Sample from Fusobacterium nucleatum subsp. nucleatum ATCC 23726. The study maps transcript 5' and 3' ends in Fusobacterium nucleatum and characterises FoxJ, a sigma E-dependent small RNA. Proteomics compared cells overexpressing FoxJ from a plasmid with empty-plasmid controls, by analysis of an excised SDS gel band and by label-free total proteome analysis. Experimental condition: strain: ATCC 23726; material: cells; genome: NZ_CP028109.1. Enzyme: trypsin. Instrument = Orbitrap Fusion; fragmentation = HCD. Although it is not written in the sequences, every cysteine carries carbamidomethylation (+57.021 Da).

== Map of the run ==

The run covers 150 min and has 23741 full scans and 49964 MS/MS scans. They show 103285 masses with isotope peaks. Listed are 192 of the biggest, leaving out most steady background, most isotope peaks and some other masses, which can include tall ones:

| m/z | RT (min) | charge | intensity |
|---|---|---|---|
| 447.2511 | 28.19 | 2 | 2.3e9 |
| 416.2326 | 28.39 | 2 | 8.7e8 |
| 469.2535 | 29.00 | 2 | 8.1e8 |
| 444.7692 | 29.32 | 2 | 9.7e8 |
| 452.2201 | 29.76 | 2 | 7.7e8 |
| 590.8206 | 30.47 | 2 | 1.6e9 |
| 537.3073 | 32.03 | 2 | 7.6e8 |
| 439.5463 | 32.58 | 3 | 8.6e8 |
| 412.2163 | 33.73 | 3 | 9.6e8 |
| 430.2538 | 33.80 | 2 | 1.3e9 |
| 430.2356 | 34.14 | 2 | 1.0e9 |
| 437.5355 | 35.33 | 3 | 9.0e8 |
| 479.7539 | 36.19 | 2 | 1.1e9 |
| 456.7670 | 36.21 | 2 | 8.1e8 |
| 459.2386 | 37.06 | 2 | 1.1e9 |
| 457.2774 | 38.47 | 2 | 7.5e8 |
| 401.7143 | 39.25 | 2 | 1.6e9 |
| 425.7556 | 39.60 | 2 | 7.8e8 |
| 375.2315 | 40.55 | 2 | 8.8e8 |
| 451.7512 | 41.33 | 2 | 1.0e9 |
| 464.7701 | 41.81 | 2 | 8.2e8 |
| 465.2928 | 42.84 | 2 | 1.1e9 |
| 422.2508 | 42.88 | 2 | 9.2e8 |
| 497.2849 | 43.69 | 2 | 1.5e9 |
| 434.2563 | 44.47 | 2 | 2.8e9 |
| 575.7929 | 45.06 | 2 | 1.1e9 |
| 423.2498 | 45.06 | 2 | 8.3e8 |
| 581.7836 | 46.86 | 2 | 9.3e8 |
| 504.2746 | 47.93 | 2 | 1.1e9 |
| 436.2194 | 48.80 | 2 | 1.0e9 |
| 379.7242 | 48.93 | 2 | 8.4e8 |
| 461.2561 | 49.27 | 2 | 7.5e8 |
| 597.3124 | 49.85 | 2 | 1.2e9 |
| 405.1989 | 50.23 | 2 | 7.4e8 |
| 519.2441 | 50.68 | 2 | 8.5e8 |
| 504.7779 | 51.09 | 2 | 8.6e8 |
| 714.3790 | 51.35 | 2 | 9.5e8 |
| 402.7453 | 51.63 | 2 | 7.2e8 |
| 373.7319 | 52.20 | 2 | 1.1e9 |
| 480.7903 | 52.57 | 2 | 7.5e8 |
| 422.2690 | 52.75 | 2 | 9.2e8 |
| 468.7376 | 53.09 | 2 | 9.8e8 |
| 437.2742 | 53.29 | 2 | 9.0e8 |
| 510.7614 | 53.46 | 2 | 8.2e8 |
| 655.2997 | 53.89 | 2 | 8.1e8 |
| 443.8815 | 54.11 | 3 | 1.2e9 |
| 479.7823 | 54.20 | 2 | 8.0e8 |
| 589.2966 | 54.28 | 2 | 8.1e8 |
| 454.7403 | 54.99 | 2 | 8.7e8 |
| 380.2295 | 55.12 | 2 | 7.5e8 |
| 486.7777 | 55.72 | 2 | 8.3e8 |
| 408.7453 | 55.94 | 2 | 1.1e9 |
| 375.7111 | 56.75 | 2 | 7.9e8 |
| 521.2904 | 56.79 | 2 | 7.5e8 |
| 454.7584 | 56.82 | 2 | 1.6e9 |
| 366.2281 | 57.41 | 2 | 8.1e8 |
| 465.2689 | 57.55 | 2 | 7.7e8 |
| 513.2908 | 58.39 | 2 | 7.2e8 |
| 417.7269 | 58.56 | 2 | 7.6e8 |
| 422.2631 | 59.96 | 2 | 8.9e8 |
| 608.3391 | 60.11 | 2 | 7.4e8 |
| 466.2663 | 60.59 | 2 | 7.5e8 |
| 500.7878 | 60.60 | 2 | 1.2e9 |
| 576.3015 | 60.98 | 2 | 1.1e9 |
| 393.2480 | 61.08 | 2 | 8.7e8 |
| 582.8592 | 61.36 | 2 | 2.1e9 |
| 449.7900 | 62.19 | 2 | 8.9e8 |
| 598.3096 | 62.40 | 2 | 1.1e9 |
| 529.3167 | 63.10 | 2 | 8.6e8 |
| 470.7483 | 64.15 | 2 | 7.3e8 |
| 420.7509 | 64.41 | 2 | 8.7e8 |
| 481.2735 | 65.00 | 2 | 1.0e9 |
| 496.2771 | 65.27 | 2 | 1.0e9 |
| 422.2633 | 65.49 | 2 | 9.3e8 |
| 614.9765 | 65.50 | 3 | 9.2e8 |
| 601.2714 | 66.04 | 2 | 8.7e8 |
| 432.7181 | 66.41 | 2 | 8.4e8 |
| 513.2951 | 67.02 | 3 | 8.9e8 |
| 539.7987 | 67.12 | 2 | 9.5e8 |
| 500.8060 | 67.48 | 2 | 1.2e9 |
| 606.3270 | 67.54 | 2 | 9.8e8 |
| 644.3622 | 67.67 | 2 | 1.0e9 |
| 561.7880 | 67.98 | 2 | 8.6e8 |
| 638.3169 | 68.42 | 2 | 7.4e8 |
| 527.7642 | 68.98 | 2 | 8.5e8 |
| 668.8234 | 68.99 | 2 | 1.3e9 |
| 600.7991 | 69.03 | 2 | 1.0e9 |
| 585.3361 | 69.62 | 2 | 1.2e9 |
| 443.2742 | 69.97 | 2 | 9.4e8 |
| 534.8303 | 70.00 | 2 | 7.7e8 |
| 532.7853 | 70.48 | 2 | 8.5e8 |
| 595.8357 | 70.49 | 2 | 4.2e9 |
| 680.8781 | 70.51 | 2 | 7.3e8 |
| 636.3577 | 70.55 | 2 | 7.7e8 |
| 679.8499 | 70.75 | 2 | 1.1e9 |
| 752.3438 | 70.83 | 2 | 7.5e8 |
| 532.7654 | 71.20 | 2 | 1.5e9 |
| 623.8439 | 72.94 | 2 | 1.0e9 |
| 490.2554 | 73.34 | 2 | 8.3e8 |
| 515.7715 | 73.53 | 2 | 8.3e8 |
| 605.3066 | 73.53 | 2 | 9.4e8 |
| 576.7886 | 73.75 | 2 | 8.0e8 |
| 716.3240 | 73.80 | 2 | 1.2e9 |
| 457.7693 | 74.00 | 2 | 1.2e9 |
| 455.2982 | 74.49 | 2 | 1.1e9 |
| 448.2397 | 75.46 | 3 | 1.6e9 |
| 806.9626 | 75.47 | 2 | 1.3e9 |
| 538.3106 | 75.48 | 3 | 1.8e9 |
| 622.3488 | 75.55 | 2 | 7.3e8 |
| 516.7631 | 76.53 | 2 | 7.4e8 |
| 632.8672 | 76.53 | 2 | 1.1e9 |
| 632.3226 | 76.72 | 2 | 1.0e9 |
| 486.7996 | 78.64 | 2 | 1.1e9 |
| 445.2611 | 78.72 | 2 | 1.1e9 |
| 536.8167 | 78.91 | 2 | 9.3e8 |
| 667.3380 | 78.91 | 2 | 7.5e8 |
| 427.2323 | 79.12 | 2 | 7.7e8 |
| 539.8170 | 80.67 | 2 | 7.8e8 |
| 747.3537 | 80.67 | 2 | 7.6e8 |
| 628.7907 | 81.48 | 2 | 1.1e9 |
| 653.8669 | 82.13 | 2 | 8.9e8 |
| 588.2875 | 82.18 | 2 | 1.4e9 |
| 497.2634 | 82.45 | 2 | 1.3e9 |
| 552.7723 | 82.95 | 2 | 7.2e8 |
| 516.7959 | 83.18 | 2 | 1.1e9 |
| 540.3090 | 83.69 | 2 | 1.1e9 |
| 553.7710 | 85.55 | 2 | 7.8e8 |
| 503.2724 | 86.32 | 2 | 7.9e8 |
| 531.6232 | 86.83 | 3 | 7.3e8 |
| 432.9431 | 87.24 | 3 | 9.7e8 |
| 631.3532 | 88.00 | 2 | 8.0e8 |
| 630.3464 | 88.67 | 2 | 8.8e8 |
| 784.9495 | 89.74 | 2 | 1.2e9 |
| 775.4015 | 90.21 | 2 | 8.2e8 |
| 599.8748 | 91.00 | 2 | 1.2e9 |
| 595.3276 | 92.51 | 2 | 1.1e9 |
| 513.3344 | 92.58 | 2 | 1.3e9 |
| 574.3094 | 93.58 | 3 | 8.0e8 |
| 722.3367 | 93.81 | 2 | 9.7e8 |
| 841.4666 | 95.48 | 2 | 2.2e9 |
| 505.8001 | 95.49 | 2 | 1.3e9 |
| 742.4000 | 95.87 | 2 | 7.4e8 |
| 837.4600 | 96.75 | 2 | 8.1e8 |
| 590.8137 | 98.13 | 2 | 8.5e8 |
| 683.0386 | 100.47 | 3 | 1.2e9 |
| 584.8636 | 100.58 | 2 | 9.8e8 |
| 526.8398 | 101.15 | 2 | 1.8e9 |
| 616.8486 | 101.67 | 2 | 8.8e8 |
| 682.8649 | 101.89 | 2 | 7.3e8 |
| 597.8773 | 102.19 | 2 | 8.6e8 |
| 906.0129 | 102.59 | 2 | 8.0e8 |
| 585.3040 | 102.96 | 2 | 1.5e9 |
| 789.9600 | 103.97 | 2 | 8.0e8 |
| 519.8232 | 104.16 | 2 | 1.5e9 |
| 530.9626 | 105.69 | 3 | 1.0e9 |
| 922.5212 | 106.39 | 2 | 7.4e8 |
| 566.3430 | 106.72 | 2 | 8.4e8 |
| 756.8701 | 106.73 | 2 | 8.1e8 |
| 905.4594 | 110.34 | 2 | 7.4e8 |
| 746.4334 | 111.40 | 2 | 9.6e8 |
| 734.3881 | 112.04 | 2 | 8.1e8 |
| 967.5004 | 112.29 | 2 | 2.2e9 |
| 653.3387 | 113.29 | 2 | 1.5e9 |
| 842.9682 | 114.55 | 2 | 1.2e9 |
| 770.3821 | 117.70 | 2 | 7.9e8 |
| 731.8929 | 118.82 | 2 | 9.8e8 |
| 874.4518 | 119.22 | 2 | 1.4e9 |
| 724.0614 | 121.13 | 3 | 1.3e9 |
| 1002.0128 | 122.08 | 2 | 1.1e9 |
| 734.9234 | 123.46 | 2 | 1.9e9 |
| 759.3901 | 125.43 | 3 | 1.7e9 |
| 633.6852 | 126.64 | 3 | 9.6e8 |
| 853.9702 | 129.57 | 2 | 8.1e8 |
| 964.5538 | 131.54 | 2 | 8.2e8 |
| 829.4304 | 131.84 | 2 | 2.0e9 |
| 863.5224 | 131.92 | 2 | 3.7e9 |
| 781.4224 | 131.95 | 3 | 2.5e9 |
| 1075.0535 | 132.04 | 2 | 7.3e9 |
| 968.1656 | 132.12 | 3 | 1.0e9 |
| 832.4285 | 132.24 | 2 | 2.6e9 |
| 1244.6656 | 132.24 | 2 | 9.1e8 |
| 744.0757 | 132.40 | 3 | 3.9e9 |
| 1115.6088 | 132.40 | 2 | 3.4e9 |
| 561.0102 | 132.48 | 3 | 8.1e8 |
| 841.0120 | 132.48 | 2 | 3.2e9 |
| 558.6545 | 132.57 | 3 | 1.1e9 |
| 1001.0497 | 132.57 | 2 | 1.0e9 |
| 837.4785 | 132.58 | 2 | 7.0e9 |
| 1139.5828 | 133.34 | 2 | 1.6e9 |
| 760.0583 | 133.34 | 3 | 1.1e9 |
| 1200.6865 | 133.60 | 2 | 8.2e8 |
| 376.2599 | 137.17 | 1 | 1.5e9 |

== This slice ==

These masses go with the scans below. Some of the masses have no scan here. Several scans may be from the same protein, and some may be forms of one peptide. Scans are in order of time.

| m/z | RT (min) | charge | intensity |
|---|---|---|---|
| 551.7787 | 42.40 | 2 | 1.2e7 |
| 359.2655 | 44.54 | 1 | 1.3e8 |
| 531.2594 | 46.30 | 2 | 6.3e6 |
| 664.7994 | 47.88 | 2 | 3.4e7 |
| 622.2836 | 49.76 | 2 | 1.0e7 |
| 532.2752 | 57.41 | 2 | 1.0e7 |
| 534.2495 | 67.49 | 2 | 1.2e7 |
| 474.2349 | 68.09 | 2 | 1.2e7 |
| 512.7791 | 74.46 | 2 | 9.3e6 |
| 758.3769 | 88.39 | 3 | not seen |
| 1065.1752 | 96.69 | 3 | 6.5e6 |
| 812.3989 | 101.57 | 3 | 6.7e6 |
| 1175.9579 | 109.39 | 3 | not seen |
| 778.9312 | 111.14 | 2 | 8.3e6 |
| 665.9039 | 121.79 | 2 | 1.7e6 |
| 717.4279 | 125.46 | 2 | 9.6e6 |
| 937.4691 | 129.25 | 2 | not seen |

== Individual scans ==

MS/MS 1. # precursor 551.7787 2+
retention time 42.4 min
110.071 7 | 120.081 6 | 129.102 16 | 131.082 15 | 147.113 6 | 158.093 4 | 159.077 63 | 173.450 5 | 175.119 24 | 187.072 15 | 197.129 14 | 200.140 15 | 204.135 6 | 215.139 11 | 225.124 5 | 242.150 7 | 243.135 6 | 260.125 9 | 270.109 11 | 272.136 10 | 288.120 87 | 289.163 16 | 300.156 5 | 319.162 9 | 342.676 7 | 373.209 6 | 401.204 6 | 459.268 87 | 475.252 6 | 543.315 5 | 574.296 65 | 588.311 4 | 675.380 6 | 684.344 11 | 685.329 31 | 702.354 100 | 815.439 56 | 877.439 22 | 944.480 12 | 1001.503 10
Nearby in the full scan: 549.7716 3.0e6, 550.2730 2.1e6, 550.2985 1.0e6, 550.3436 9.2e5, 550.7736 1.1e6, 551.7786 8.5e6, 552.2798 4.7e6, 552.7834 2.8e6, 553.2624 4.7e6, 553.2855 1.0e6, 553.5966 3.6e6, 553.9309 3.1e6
Candidates, best first:
1. TGEIQDGINR, probability 0.99
Fragment matches:
175.12,y1 +R
289.16,y2 +N
459.27,y4 +GI
574.30,y5 +D
702.35,y6 +Q
815.44,y7 +I
944.48,y8 +E
1001.50,y9 +G
159.08,b2 +TG
288.12,b3 +E
401.20,b4 +I
158.09,y1-NH3
272.14,y2-NH3
684.34,y6-H2O
685.33,y6-NH3
342.68,y6-H2O++
270.11,b3-H2O
131.08,a2
260.13,a3
373.21,a4
187.07,int(GE)
215.14,int(EI-CO)
225.12,int(EI-H2O)
242.15,int(IQ)
243.14,int(EI)
300.16,int(GEI)

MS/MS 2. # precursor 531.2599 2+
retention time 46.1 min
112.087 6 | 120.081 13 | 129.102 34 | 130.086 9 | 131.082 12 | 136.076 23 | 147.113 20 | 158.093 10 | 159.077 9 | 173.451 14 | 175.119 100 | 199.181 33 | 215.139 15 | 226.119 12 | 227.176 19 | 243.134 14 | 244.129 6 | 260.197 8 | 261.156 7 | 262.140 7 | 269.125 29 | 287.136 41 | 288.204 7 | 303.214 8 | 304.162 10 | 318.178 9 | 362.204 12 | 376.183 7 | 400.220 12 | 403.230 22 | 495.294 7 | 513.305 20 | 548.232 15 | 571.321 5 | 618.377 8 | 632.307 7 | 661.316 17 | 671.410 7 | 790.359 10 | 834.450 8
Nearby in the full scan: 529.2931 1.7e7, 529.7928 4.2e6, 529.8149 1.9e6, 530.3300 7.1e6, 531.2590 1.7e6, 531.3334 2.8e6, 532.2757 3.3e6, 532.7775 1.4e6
Candidates, best first:
1. SAIELGDNDK, probability 0.99
Fragment matches:
147.11,y1 +K
262.14,y2 +D
376.18,y3 +N
548.23,y5 +GD
661.32,y6 +L
790.36,y7 +E
159.08,b2 +SA
129.10,y1-H2O
130.09,y1-NH3
244.13,y2-H2O
131.08,a2

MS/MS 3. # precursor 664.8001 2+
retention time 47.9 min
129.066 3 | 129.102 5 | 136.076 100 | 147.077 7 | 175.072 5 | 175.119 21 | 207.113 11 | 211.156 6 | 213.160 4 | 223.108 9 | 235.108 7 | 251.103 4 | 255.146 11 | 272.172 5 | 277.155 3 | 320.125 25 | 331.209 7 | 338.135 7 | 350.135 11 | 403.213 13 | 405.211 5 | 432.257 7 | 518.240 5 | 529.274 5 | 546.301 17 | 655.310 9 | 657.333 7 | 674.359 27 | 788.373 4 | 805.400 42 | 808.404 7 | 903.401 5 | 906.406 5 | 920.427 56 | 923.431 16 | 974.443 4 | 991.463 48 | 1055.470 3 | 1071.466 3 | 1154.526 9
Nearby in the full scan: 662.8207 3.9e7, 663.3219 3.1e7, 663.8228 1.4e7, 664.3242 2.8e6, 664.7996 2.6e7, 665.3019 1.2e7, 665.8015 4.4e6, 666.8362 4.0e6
Candidates, best first:
1. SSYADMQNTGVR, probability 0.99
Fragment matches:
175.12,y1 +R
331.21,y3 +GV
432.26,y4 +T
546.30,y5 +N
674.36,y6 +Q
805.40,y7 +M
920.43,y8 +D
991.46,y9 +A
1154.53,y10 +Y
175.07,b2 +SS
338.14,b3 +Y
529.27,y5-NH3
657.33,y6-NH3
788.37,y7-NH3
903.40,y8-NH3
974.44,y9-NH3
320.13,b3-H2O
147.08,a2
207.11,int(YA-CO)
223.11,int(SY-CO)
235.11,int(YA)
251.10,int(SY)
350.14,int(YAD)
136.08,immonium Y

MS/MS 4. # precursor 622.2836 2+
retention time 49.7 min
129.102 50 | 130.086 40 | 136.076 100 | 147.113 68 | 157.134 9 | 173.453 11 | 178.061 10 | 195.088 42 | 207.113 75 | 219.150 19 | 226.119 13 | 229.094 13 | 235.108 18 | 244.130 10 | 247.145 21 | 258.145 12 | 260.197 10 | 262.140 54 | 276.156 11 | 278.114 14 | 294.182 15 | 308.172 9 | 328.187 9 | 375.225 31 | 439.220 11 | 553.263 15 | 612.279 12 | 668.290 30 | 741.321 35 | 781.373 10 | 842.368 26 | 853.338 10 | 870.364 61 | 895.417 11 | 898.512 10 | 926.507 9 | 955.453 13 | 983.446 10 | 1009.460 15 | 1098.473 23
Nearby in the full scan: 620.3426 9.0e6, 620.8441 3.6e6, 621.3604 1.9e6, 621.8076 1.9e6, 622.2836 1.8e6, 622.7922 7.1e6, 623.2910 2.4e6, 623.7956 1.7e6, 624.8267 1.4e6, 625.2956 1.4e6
Candidates, best first:
1. AYNNIDNYEK, probability 0.99
Fragment matches:
147.11,y1 +K
276.16,y2 +E
439.22,y3 +Y
553.26,y4 +N
668.29,y5 +D
781.37,y6 +I
895.42,y7 +N
1009.46,y8 +N
235.11,b2 +AY
129.10,y1-H2O
130.09,y1-NH3
258.15,y2-H2O
207.11,a2
229.09,int(NN)
278.11,int(YN)
136.08,immonium Y
Further peaks fit a co-eluting peptide: REYYEELDK, charge 2, m/z 622.79; its peaks: y2 262.14, y3 375.23, b4 612.28, b5 741.32, b6 870.36, b7 983.45, b8 1098.47

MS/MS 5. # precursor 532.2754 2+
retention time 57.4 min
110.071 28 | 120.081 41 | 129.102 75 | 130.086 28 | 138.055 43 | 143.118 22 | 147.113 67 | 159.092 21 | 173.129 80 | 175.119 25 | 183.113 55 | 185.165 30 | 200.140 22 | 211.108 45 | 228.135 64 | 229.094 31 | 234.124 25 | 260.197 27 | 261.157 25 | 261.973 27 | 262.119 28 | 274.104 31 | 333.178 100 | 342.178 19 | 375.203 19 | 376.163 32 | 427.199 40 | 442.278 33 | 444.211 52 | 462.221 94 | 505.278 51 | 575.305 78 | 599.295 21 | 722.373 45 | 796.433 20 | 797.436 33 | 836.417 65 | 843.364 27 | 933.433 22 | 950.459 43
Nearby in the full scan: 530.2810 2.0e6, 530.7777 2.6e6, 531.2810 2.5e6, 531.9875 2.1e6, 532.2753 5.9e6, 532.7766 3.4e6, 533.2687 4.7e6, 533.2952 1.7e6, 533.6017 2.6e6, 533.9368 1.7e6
Candidates, best first:
1. LNNFIEGEK, probability 0.50
2. LNNFLEGEK, probability 0.50
I/L variants: identical fragment masses.
Fragment matches (first sequence):
147.11,y1 +K
333.18,y3 +GE
462.22,y4 +E
575.31,y5 +I
722.37,y6 +F
836.42,y7 +N
950.46,y8 +N
228.14,b2 +LN
342.18,b3 +N
129.10,y1-H2O
130.09,y1-NH3
444.21,y4-H2O
933.43,y8-NH3
211.11,b2-NH3
200.14,a2
229.09,int(NN)
234.12,int(NF-CO)
262.12,int(NF)
375.20,int(NFI)
376.16,int(NNF)
120.08,immonium F

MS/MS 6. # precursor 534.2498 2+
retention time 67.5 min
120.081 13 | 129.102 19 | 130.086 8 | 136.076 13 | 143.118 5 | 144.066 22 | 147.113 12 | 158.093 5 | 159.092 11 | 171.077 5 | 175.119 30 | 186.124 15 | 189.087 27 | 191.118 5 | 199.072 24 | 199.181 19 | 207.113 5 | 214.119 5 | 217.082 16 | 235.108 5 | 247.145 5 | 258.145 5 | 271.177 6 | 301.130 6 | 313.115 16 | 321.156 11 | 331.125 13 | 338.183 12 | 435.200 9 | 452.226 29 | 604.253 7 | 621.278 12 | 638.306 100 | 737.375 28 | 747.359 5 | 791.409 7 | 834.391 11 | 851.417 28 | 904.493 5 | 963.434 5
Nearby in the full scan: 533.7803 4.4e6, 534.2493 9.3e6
Candidates, best first:
1. DTNVWNYR, probability 0.99
Fragment matches:
175.12,y1 +R
338.18,y2 +Y
452.23,y3 +N
638.31,y4 +W
737.38,y5 +V
851.42,y6 +N
217.08,b2 +DT
331.13,b3 +N
158.09,y1-NH3
321.16,y2-NH3
435.20,y3-NH3
621.28,y4-NH3
834.39,y6-NH3
199.07,b2-H2O
313.12,b3-H2O
189.09,a2
186.12,int(NV-CO)
214.12,int(NV)
301.13,int(WN)
136.08,immonium Y
159.09,immonium W

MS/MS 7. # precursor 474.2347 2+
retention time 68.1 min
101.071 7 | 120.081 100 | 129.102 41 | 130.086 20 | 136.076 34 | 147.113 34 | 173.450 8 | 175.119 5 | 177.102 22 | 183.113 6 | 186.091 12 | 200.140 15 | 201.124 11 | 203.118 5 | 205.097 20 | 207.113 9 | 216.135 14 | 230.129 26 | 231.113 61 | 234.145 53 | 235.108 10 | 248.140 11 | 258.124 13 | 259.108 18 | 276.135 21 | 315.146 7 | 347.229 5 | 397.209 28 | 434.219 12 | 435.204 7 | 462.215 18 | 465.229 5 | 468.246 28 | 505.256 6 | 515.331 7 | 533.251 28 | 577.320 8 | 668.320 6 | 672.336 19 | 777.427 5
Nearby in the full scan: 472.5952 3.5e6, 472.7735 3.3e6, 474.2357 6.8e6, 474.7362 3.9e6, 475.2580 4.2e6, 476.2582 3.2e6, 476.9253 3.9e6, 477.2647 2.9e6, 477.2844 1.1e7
Candidates, best first:
1. QFGFAYSK, probability 0.99
Fragment matches:
147.11,y1 +K
234.15,y2 +S
397.21,y3 +Y
468.25,y4 +A
672.34,y6 +GF
276.14,b2 +QF
129.10,y1-H2O
130.09,y1-NH3
216.14,y2-H2O
258.12,b2-H2O
259.11,b2-NH3
315.15,b3-H2O
462.22,b4-H2O
533.25,b5-H2O
101.07,a1
248.14,a2
465.23,precursor-H2O++
177.10,int(FG-CO)
205.10,int(FG)
207.11,int(AY-CO)
235.11,int(AY)
120.08,immonium F
136.08,immonium Y

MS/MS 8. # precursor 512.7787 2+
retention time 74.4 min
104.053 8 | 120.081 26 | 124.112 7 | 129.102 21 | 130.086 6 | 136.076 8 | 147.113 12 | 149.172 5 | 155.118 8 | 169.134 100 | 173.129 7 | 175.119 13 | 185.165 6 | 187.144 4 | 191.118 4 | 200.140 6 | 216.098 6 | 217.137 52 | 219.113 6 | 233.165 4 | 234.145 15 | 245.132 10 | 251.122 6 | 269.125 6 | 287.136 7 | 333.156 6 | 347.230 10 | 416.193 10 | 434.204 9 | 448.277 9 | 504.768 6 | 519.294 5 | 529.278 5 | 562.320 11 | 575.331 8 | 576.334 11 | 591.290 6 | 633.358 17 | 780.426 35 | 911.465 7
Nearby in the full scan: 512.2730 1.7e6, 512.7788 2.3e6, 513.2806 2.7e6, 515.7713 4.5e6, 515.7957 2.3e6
Candidates, best first:
1. LMFANTLSK, probability 0.99
Fragment matches:
147.11,y1 +K
234.15,y2 +S
347.23,y3 +L
448.28,y4 +T
562.32,y5 +N
633.36,y6 +A
780.43,y7 +F
911.47,y8 +M
245.13,b2 +LM
129.10,y1-H2O
130.09,y1-NH3
217.14,a2
191.12,int(FA-CO)
216.10,int(NT)
219.11,int(FA)
269.13,int(ANT-H2O)
287.14,int(ANT)
333.16,int(FAN)
434.20,int(FANT)
104.05,immonium M
120.08,immonium F

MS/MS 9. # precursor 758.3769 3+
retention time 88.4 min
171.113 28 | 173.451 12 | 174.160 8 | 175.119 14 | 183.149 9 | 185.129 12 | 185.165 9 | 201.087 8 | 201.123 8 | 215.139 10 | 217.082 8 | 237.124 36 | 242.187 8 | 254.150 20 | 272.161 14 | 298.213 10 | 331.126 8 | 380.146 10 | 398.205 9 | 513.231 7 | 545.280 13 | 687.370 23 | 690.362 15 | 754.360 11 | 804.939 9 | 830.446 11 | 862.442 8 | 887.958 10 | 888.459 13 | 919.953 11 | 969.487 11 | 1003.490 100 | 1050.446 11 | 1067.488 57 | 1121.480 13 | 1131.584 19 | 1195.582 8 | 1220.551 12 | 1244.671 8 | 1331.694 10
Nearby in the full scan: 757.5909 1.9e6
Candidates, best first:
1. GLTYDTGGLSLKPTDSM[Oxidation]LTMR, probability 0.55
2. GLTYDTGGLSLKPTDSMLTM[Oxidation]R, probability 0.30
Positional isomers that this scan does not fully resolve.
Fragment matches (first sequence):
175.12,y1 +R
754.36,y6
1067.49,y9 +PTD
1195.58,y10 +K
862.44,y16++
919.95,y17++ +D
171.11,b2 +GL
272.16,b3 +T
690.36,y6-CH4SO
1003.49,y9-CH4SO
1131.58,y10-CH4SO
1244.67,y11-CH4SO
1331.69,y12-CH4SO
830.45,y16-CH4SO++
887.96,y17-CH4SO++
254.15,b3-H2O
331.13,int(DTGG)
380.15,int(TYD)
888.46,y17-CH4SO++ 13C

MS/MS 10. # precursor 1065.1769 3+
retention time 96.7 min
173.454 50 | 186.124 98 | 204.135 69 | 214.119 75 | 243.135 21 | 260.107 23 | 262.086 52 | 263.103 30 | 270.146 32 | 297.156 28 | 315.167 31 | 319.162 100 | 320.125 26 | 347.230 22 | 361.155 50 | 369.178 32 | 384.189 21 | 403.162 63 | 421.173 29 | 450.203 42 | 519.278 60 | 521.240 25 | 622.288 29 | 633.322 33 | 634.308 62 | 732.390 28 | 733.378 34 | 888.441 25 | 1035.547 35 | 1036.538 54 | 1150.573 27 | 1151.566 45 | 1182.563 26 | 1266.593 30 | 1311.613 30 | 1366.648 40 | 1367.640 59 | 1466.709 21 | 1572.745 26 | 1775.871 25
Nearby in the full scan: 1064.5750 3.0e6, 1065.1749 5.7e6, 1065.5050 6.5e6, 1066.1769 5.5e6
Candidates, best first:
1. NVTCVVAACENSIGPNAYRPGDILTAMN[Deamidated]GK, probability 0.90
Fragment matches:
204.14,y2 +GK
319.16,y3 +N[Deamidated]
450.20,y4 +M
521.24,y5 +A
622.29,y6 +T
1775.87,y17
888.44,y17++
214.12,b2 +NV
315.17,b3 +T
297.16,b3-H2O
186.12,a2
361.16,int(VTC)

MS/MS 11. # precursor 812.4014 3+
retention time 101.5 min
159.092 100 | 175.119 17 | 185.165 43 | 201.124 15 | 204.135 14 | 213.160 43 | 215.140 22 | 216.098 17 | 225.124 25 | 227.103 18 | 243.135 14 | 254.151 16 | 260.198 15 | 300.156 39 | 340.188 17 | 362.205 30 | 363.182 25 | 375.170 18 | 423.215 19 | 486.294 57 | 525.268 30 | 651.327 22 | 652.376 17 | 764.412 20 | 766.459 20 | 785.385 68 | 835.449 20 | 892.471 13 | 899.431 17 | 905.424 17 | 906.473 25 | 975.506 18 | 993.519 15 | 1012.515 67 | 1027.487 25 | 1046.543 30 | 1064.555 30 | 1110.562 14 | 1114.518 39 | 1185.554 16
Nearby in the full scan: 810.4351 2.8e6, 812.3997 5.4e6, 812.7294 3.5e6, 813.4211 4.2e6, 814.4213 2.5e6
Candidates, best first:
1. WVHLDIAGTAWASGANPYYSQK, probability 0.99
Fragment matches:
362.21,y3 +SQK
525.27,y4 +Y
785.39,y6 +PY
899.43,y7 +N
1027.49,y9 +GA
1114.52,y10 +S
1185.55,y11 +A
423.22,b3 +WVH
651.33,b5 +LD
764.41,b6 +I
835.45,b7 +A
892.47,b8 +G
993.52,b9 +T
1064.56,b10 +A
975.51,b9-H2O
1046.54,b10-H2O
216.10,int(SQ)
300.16,int(DIA)
375.17,int(NPY)
159.09,immonium W

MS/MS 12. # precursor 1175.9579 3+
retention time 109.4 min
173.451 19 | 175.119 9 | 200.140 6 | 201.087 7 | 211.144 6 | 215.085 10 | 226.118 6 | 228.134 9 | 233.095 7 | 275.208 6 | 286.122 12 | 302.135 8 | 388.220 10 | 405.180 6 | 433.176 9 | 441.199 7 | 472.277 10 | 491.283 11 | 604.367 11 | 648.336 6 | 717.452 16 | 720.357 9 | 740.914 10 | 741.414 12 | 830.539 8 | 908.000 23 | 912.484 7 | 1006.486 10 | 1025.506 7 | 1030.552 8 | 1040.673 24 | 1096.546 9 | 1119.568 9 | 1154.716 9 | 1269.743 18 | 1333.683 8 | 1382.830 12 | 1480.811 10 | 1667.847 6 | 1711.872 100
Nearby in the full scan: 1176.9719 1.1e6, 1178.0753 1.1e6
Candidates, best first:
1. ELGANDSWLLYQLGLALKEYGNIEEAINIFK picked at isotope +1, probability 0.45
Fragment matches:
1667.85,y14

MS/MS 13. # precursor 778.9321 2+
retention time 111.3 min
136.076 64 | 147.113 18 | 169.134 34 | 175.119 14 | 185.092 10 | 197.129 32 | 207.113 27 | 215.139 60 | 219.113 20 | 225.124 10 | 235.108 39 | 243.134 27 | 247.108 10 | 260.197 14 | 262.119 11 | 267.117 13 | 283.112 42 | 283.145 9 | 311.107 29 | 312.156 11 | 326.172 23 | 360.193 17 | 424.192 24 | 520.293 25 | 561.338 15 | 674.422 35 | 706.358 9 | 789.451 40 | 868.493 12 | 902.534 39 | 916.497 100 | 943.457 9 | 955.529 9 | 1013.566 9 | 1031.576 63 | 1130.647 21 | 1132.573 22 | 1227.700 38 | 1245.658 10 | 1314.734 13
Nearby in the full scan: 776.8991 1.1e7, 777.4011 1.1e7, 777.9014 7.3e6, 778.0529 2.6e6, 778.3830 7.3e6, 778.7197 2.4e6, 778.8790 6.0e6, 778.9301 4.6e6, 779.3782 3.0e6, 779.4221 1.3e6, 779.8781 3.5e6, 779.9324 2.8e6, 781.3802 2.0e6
Candidates, best first:
1. ELSPVEIDLSLVSR, probability 0.99
Fragment matches:
175.12,y1 +R
561.34,y5
674.42,y6 +L
789.45,y7 +D
902.53,y8 +I
1031.58,y9 +E
1130.65,y10 +V
1227.70,y11 +P
1314.73,y12 +S
243.13,b2 +EL
1013.57,y9-H2O
225.12,b2-H2O
312.16,b3-H2O
215.14,a2
326.17,int(PVE)
Further peaks fit a co-eluting peptide: M[Oxidation]YLTDPIADMLTR, charge 2, m/z 778.38; its peaks: b2 311.11, b3 424.19, y4 520.29, y6 706.36, y8 916.50, y10 1132.57, y11 1245.66

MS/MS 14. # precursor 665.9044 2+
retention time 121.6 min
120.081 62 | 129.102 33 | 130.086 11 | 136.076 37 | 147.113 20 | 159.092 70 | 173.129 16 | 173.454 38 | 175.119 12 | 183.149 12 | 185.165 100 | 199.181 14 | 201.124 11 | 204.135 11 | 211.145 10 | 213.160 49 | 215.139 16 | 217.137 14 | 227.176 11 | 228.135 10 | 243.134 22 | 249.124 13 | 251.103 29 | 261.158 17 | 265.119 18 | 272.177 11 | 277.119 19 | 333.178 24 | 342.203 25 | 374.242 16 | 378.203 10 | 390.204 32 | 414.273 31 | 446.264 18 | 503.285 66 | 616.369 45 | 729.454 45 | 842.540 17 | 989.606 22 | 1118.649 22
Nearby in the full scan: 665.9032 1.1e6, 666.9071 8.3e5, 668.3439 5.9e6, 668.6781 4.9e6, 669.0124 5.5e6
Candidates, best first:
1. VIEFIIIGLGEK, probability 0.99
Fragment matches:
147.11,y1 +K
333.18,y3 +GE
446.26,y4 +L
503.29,y5 +G
616.37,y6 +I
729.45,y7 +I
842.54,y8 +I
989.61,y9 +F
1118.65,y10 +E
213.16,b2 +VI
342.20,b3 +E
129.10,y1-H2O
130.09,y1-NH3
185.17,a2
199.18,int(II-CO)
215.14,int(IE-CO)
227.18,int(II)
228.14,int(GLG)
243.13,int(IE)
249.12,int(EF-CO)
277.12,int(EF)
374.24,int(FII)
390.20,int(IEF)
120.08,immonium F

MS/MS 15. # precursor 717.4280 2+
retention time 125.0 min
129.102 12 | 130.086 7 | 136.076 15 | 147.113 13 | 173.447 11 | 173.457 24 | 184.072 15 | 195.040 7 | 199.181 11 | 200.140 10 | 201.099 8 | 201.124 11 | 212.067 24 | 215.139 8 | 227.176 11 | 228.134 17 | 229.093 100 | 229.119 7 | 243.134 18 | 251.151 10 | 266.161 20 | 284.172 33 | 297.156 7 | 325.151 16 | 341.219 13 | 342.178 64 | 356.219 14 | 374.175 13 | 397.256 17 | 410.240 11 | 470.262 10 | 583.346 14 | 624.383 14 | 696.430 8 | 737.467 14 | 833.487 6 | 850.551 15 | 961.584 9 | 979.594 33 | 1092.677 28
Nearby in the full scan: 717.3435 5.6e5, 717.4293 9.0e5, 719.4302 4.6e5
Candidates, best first:
1. NNLIELLNILHK, probability 0.99
Fragment matches:
147.11,y1 +K
284.17,y2 +H
397.26,y3 +L
624.38,y5 +NI
737.47,y6 +L
850.55,y7 +L
979.59,y8 +E
1092.68,y9 +I
229.09,b2 +NN
342.18,b3 +L
129.10,y1-H2O
130.09,y1-NH3
266.16,y2-H2O
961.58,y8-H2O
212.07,b2-NH3
325.15,b3-NH3
201.10,a2
199.18,int(LI-CO)
200.14,int(NL-CO)
215.14,int(IE-CO)
227.18,int(LI)
228.13,int(NL)
243.13,int(IE)
251.15,int(LH)
341.22,int(NLI)
356.22,int(LIE)
470.26,int(NLIE)

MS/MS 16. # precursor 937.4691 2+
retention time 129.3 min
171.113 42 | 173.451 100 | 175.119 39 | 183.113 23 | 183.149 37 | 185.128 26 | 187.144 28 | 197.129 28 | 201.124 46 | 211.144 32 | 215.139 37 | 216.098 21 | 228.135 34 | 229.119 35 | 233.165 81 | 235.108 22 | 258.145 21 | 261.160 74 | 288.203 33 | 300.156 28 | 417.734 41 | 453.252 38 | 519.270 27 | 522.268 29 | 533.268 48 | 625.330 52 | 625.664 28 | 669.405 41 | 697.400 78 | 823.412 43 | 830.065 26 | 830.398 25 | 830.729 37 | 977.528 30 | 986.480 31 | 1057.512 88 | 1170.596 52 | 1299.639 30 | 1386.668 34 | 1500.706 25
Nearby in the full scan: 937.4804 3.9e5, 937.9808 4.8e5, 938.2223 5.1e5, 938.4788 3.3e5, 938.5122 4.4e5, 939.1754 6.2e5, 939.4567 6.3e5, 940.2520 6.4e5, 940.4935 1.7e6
Candidates, best first:
1. IFLNSEIAYWYGELR, probability 0.90
Fragment matches:
175.12,y1 +R
288.20,y2 +L
823.41,y6
986.48,y7 +Y
1057.51,y8 +A
1170.60,y9 +I
1299.64,y10 +E
1386.67,y11 +S
1500.71,y12 +N
261.16,b2 +IF
233.17,a2
300.16,int(GEL)

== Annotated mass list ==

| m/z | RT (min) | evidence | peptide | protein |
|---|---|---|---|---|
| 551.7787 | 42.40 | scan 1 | TGEIQDGINR | Tetratricopeptide repeat protein (D5RDR5) |
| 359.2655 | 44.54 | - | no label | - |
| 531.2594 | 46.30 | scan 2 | SAIELGDNDK | Tetratricopeptide repeat protein (D5RDR5) |
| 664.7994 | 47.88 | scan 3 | SSYADMQNTGVR | pepA |
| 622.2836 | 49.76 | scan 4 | AYNNIDNYEK | Tetratricopeptide repeat protein (D5RDR5) |
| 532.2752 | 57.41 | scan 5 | LNNFIEGEK (I or L uncertain) | Tetratricopeptide repeat protein (D5RDR5) |
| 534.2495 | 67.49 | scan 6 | DTNVWNYR | Tetratricopeptide repeat protein (D5RDR5) |
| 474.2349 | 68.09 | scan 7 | QFGFAYSK | Tetratricopeptide repeat protein (D5RDR5) |
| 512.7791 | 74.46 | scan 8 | LMFANTLSK | Tetratricopeptide repeat protein (D5RDR5) |
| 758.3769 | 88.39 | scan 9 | GLTYDTGGLSLKPTDSM[Oxidation]LTMR (site uncertain) | pepA |
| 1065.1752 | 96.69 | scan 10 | NVTCVVAACENSIGPNAYRPGDILTAMN[Deamidated]GK | pepA |
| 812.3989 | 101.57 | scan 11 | WVHLDIAGTAWASGANPYYSQK | pepA |
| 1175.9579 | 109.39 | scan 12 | ELGANDSWLLYQLGLALKEYGNIEEAINIFK picked at isotope +1 (only a guess) | Tetratricopeptide repeat protein (D5RDR5), if the peptide is right |
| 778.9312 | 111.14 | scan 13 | ELSPVEIDLSLVSR | Tetratricopeptide repeat protein (D5RDR5) |
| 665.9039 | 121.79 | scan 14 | VIEFIIIGLGEK | pepA |
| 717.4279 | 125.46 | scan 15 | NNLIELLNILHK | Tetratricopeptide repeat protein (D5RDR5) |
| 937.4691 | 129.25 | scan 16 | IFLNSEIAYWYGELR | Tetratricopeptide repeat protein (D5RDR5) |

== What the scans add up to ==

- Scans 1, 2, 4, 5, 6, 7, 8, 13, 15 and 16: 10 peptides of Tetratricopeptide repeat protein (HMPREF0397_1350, D5RDR5). These scans cover residues 3-14, 44-53, 67-74, 168-176, 180-189, 251-264, 367-375, 446-455, 472-486 and 544-551 of its 665 residues. Scan 12 may belong here too.
- Scans 3, 9, 10, 11 and 14: 5 peptides of Probable cytosol aminopeptidase (pepA, Q8RHT8). These scans cover residues 66-77, 245-265, 289-318, 407-418 and 438-459 of its 478 residues.